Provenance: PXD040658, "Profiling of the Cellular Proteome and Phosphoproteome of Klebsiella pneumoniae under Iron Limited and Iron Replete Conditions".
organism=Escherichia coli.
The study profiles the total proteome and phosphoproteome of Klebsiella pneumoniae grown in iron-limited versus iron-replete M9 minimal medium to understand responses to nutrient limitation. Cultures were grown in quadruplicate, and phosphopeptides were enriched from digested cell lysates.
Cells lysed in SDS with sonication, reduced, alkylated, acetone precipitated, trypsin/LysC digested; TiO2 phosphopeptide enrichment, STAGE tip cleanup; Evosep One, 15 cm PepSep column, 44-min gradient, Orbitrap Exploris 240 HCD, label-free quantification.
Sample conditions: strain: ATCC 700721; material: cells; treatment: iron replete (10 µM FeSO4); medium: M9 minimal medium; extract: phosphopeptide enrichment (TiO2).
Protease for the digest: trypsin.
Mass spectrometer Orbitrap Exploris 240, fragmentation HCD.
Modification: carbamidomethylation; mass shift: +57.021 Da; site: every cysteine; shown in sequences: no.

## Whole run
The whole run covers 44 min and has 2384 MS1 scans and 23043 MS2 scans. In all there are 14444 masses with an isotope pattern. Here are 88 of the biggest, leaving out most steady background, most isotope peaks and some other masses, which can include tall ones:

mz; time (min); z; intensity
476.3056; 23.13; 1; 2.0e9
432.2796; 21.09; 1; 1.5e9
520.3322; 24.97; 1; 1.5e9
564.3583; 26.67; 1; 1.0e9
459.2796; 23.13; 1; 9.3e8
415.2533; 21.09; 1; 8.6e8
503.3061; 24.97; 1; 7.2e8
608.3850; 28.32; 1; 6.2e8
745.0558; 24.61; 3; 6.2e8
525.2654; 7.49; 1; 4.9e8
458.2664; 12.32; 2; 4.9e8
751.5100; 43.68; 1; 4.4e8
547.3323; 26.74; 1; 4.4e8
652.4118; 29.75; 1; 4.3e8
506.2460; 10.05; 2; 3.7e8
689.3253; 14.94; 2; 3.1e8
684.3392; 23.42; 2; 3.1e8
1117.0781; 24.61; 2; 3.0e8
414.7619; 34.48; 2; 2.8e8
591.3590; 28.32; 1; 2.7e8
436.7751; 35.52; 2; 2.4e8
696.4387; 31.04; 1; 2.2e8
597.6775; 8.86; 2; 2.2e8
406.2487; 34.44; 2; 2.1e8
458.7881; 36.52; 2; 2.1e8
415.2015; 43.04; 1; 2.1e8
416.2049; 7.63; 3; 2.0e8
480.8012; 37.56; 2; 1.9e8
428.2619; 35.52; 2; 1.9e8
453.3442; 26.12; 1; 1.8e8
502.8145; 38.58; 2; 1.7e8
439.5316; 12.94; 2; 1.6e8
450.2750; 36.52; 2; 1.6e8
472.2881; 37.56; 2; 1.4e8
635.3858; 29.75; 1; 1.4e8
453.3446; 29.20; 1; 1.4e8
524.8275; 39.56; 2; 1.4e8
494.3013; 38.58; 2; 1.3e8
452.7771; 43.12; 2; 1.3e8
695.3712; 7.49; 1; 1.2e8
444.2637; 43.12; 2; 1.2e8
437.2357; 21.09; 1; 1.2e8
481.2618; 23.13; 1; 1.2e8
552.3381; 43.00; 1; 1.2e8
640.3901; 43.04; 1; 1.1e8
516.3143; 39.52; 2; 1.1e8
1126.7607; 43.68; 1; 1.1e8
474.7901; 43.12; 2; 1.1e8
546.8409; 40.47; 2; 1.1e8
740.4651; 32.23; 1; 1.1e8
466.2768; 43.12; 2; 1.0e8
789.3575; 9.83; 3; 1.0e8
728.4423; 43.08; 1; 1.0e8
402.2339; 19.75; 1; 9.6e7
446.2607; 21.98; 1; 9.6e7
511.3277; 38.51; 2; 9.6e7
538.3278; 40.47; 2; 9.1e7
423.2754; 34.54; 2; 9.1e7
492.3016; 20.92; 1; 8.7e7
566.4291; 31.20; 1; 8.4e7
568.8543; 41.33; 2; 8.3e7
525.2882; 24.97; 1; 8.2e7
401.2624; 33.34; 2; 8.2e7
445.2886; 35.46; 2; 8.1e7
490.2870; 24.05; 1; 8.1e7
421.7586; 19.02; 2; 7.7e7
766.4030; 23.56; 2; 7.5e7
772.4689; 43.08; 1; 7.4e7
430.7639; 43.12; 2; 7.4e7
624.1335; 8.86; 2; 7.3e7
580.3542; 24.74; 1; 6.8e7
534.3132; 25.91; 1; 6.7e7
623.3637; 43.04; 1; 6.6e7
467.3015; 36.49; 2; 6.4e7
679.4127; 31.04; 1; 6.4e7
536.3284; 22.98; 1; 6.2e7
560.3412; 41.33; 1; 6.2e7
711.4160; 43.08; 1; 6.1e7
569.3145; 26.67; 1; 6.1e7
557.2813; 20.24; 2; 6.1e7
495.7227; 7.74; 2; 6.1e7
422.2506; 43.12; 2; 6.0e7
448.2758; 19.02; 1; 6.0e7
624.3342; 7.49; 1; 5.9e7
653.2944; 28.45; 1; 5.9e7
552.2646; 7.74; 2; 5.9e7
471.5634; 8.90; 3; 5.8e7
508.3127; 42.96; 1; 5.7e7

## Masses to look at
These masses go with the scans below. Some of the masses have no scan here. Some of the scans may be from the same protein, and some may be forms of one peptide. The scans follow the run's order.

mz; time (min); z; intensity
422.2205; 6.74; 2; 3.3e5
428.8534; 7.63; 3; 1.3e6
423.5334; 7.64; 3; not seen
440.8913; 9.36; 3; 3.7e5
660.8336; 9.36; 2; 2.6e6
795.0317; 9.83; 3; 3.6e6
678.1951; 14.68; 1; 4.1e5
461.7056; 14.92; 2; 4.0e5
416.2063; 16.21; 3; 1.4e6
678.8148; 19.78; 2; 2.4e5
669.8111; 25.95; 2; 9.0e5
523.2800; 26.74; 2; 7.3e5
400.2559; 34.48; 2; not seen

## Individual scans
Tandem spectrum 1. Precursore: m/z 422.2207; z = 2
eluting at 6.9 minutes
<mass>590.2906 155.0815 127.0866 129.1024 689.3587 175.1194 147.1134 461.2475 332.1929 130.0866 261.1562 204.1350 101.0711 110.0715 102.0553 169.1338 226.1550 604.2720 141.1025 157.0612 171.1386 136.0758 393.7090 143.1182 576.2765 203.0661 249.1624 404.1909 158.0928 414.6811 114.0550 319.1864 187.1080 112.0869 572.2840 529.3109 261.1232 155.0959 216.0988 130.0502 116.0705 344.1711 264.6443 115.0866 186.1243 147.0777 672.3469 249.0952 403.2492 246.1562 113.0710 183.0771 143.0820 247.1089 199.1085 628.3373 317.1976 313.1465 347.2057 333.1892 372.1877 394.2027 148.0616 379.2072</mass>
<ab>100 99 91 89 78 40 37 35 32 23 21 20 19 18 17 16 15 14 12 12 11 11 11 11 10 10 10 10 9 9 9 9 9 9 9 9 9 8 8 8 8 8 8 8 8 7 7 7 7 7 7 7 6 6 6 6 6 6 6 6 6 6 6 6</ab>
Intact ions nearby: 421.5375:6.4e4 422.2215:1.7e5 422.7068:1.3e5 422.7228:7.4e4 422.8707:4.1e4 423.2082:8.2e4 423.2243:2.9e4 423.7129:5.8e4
Call: GPVENTAR - 0.99
Annotation:
ion	m/z
y5	590.2906
b2	155.0815
a2	127.0866
y6	689.3587
y1	175.1194
y4	461.2475
imm. E	102.0553
a3	226.1550
y7 2+	393.7090
y1-NH3	158.0928
imm. R-NH3	112.0869
y5-H2O	572.2840
internal NT	216.0988
y2	246.1562
y3	347.2057

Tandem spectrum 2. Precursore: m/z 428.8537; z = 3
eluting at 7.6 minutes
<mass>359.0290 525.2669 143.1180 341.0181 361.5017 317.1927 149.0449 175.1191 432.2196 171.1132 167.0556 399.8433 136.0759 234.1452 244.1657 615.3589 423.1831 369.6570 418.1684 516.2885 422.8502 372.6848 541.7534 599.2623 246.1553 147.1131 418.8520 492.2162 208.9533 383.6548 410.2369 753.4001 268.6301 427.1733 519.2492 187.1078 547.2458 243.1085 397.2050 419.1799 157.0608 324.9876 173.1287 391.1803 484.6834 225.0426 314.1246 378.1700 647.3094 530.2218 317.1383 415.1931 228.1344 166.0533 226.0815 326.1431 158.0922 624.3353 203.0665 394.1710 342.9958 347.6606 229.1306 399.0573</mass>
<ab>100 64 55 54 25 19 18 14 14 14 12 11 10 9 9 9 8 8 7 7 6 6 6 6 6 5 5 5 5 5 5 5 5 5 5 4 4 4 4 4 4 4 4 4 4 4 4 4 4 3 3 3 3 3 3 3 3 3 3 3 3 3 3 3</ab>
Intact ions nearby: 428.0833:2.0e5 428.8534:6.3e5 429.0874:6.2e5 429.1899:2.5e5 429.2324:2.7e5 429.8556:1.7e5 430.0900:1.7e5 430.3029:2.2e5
Call: no reliable match

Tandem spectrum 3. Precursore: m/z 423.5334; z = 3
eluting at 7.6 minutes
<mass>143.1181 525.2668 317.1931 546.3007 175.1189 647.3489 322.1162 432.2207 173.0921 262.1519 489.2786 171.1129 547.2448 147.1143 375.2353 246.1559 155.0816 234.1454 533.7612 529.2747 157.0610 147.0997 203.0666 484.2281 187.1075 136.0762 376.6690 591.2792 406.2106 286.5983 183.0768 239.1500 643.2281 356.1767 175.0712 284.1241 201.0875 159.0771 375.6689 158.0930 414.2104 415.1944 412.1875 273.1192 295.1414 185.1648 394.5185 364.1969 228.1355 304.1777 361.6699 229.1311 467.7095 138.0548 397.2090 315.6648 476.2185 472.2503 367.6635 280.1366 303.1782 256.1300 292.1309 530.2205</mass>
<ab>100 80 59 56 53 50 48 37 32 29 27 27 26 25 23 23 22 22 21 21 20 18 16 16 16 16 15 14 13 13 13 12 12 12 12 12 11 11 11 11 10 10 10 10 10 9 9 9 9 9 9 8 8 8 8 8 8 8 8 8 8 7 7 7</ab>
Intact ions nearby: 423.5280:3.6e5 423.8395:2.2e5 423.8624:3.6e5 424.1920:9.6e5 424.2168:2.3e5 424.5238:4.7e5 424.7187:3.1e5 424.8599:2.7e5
Call: no confident match

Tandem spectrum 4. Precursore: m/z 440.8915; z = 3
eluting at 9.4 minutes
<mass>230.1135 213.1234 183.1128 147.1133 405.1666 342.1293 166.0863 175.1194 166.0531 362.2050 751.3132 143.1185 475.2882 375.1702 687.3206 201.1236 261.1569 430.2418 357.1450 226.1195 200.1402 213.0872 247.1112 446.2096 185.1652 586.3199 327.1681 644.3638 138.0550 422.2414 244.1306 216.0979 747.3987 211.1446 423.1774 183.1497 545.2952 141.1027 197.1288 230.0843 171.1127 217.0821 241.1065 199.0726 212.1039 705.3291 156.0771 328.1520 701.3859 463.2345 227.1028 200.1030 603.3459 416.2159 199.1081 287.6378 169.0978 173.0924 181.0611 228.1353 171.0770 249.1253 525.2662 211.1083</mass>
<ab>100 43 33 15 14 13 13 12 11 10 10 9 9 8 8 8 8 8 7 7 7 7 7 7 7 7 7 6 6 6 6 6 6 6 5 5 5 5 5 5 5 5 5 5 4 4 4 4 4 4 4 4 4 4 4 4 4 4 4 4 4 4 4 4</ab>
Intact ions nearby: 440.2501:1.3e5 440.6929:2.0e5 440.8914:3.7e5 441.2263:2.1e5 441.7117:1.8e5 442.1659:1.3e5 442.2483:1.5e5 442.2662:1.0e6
Call: VM[+15.9949]QAQGSQLTNK - 0.99
Annotation:
ion	m/z
b2-CH4SO	183.1128
y1	147.1133
y3	362.2050
y4	475.2882
b3	375.1702
y2	261.1569
b2	247.1112
b4	446.2096
y5-NH3	586.3199
y2-NH3	244.1306
y7	747.3987
y5	603.3459
y3-NH3 2+	173.0924

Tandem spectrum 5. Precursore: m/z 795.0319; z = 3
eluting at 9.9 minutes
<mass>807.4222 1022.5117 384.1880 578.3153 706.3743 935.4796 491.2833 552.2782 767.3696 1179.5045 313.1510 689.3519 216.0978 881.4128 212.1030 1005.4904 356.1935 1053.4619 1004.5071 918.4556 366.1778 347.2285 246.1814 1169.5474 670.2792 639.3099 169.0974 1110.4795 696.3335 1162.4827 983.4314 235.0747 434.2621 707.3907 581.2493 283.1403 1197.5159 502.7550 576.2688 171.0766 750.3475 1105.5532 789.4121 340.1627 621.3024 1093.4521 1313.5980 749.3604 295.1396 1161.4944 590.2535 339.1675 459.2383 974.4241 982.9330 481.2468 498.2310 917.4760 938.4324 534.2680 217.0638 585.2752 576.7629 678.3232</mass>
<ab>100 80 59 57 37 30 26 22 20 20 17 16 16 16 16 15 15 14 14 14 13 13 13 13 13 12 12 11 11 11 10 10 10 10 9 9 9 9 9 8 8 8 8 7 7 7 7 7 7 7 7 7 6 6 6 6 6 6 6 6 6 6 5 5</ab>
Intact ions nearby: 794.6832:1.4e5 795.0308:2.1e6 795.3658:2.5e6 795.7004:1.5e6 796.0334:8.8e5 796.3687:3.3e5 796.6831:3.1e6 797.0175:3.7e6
Call: MSCKASGYTFTDYYM[+15.9949]KWVK with an M+1 precursor - 0.35; MSCKASGYTFTDYYMKW[+15.9949]VK with an M+1 precursor - 0.10
Annotation (best match):
ion	m/z
y2	246.1814
y5	707.3907
y11 2+	749.3604
y15 2+	938.4324

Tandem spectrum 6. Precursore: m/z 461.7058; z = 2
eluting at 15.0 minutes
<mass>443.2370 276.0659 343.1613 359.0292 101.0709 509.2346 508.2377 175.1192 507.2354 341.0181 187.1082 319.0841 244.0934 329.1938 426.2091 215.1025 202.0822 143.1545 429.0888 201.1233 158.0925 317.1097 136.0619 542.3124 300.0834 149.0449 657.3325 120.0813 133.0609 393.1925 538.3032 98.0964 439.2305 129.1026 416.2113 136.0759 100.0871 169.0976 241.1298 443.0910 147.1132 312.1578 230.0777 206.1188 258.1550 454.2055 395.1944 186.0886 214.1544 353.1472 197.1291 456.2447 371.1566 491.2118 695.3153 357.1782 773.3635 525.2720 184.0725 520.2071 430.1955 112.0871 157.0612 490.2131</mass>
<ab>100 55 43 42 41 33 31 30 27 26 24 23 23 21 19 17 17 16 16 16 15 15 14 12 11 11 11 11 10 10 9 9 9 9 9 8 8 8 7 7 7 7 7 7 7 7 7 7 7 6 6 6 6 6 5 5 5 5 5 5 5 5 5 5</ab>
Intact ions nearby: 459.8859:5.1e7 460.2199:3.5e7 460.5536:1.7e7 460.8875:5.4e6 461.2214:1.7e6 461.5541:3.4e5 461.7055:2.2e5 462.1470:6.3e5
Call: SNDVNAM[+15.9949]R - 0.80
Annotation:
ion	m/z
y4-CH4SO	443.2370
y1	175.1192
y4	507.2354
y3-CH4SO	329.1938
b2	202.0822
y1-NH3	158.0925
b3	317.1097
b3-NH3	300.0834
y6-CH4SO	657.3325
y3	393.1925
y2-CH4SO	258.1550
b2-H2O	184.0725
imm. R-NH3	112.0871
y4-NH3	490.2131

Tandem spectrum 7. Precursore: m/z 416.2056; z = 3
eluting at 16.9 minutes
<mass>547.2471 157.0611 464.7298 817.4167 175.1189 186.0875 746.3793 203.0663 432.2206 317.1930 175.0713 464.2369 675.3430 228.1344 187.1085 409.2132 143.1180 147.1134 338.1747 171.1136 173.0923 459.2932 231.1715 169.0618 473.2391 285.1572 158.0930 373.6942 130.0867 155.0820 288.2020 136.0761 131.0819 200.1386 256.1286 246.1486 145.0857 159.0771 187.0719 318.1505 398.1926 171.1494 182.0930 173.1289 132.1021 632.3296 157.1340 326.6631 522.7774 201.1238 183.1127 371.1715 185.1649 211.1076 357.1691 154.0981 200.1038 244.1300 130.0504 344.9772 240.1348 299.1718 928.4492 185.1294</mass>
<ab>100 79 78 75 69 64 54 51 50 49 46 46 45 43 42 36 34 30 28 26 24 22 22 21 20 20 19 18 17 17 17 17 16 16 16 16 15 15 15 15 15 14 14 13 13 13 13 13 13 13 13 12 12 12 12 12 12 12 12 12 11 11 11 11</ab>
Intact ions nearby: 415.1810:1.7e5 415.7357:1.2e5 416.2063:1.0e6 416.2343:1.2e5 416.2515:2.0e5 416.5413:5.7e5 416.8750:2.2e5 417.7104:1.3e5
Call: SDVQAAKDDAAR - 0.99
Annotation:
ion	m/z
y5	547.2471
y9-NH3 2+	464.7298
y8	817.4167
y1	175.1189
y7	746.3793
b2	203.0663
y4	432.2206
y3	317.1930
a2	175.0713
y9-H2O 2+	464.2369
y6	675.3430
internal VQ	228.1344
y8 2+	409.2132
y6 2+	338.1747
y9 2+	473.2391
y1-NH3	158.0930
y7 2+	373.6942
internal AK	200.1386
internal DA-CO	159.0771
internal DA	187.0719
y10 2+	522.7774
internal QA	200.1038
internal KD	244.1300
internal VQA	299.1718
y9-NH3	928.4492

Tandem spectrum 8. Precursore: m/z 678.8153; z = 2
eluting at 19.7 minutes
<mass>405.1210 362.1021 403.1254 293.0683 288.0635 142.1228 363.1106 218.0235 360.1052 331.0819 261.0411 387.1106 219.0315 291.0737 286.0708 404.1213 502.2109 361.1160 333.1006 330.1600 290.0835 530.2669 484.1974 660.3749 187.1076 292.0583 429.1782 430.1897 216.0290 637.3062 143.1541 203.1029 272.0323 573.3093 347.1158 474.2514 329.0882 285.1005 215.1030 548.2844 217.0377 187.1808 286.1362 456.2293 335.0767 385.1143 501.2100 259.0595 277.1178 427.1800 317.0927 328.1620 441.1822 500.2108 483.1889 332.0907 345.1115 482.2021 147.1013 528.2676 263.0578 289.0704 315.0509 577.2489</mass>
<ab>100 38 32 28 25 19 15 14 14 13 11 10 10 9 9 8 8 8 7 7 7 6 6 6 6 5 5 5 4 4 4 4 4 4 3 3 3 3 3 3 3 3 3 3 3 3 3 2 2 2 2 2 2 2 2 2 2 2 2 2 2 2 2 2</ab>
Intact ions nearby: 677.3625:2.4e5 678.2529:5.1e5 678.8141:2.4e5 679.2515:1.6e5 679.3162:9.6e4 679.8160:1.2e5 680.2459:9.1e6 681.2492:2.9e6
Call: DVFEQTPVM[+15.9949]M[+15.9949]K - 0.90
From: Phosphate transport system permease protein PstC (pstC, P0AGH9, Escherichia coli)
Annotation:
ion	m/z
a2	187.1076
y5	637.3062
y5-CH4SO	573.3093
b2	215.1030
y2-NH3	277.1178
y3	441.1822

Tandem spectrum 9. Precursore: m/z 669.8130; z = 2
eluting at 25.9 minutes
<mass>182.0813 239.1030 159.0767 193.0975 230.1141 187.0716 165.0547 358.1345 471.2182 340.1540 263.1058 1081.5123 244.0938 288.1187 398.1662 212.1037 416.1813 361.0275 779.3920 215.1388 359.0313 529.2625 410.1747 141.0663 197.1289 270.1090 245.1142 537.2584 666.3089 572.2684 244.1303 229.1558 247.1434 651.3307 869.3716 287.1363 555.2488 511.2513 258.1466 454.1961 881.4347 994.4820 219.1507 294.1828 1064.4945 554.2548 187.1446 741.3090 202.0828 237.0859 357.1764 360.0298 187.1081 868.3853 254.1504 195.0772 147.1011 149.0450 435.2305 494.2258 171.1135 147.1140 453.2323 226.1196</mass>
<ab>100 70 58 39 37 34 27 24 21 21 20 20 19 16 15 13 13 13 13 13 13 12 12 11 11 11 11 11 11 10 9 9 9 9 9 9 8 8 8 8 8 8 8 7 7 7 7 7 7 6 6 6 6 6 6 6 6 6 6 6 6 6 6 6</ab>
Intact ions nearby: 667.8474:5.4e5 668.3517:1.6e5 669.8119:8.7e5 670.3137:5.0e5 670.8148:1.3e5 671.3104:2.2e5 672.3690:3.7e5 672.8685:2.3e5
Call: GETQINDQLTGY - 0.99
Annotation:
ion	m/z
y1	182.0813
y2	239.1030
a2	159.0767
internal TQ	230.1141
b2	187.0716
internal NDQ	358.1345
internal QIND	471.2182
y3	340.1540
internal DQ	244.0938
b3	288.1187
b4-H2O	398.1662
internal TQ-H2O	212.1037
b4	416.1813
internal LT	215.1388
b5	529.2625
internal LT-H2O	197.1289
b3-H2O	270.1090
b8-NH3	869.3716
b5-H2O	511.2513
internal LT-CO	187.1446
b7-NH3	741.3090
internal DQL	357.1764
b8-H2O	868.3853
y4	453.2323

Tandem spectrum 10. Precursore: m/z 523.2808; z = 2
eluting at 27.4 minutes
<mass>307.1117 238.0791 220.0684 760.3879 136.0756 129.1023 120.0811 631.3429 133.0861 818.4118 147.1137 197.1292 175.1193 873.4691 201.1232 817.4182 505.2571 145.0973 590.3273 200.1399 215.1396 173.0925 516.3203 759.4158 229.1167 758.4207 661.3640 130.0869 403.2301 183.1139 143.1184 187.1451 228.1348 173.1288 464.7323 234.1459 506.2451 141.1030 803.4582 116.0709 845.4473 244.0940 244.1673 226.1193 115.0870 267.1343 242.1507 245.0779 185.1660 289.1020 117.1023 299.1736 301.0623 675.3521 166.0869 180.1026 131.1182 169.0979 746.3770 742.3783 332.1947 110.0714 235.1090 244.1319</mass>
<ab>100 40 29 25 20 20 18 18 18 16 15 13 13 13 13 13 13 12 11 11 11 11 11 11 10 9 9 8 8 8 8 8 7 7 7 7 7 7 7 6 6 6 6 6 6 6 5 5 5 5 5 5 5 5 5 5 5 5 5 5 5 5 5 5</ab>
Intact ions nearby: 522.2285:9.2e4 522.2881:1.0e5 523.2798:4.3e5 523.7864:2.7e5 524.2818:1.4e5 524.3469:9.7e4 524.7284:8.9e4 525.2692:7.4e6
Call: no reliable match

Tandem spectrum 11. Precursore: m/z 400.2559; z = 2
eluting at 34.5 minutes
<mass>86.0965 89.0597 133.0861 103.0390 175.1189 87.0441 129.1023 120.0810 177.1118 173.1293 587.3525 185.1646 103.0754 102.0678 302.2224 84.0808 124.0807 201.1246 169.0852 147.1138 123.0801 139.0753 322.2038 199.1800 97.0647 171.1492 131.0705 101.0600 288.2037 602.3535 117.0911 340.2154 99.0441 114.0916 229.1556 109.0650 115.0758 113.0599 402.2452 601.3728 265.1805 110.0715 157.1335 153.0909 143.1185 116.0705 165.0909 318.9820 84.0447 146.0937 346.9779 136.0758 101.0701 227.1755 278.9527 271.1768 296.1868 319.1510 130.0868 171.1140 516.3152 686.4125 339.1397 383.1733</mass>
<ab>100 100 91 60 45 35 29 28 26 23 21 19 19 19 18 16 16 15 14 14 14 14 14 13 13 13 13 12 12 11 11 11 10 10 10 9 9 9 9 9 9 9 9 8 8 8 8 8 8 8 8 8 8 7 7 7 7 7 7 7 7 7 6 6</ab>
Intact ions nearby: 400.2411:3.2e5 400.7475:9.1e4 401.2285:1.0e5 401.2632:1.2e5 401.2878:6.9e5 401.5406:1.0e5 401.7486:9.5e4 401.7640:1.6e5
Call: LVADLIR - 0.85
Annotation:
ion	m/z
imm. L/I	86.0965
y1	175.1189
y5	587.3525
a2	185.1646
y2	288.2037
y2-NH3	271.1768
y4	516.3152

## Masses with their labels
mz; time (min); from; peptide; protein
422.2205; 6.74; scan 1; GPVENTAR; -
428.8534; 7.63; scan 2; no label; -
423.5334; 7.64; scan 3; no label; -
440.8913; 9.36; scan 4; VM[+15.9949]QAQGSQLTNK; -
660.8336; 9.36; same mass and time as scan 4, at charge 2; VM[+15.9949]QAQGSQLTNK; -
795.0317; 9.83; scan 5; MSCKASGYTFTDYYM[+15.9949]KWVK with an M+1 precursor (only a guess); -
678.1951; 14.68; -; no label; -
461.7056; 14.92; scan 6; SNDVNAM[+15.9949]R (uncertain); -
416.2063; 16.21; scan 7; SDVQAAKDDAAR; -
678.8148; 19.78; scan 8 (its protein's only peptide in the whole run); DVFEQTPVM[+15.9949]M[+15.9949]K; pstC (rests on one peptide)
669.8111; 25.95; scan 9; GETQINDQLTGY; -
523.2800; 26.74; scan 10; no label; -
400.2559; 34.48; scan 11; LVADLIR; -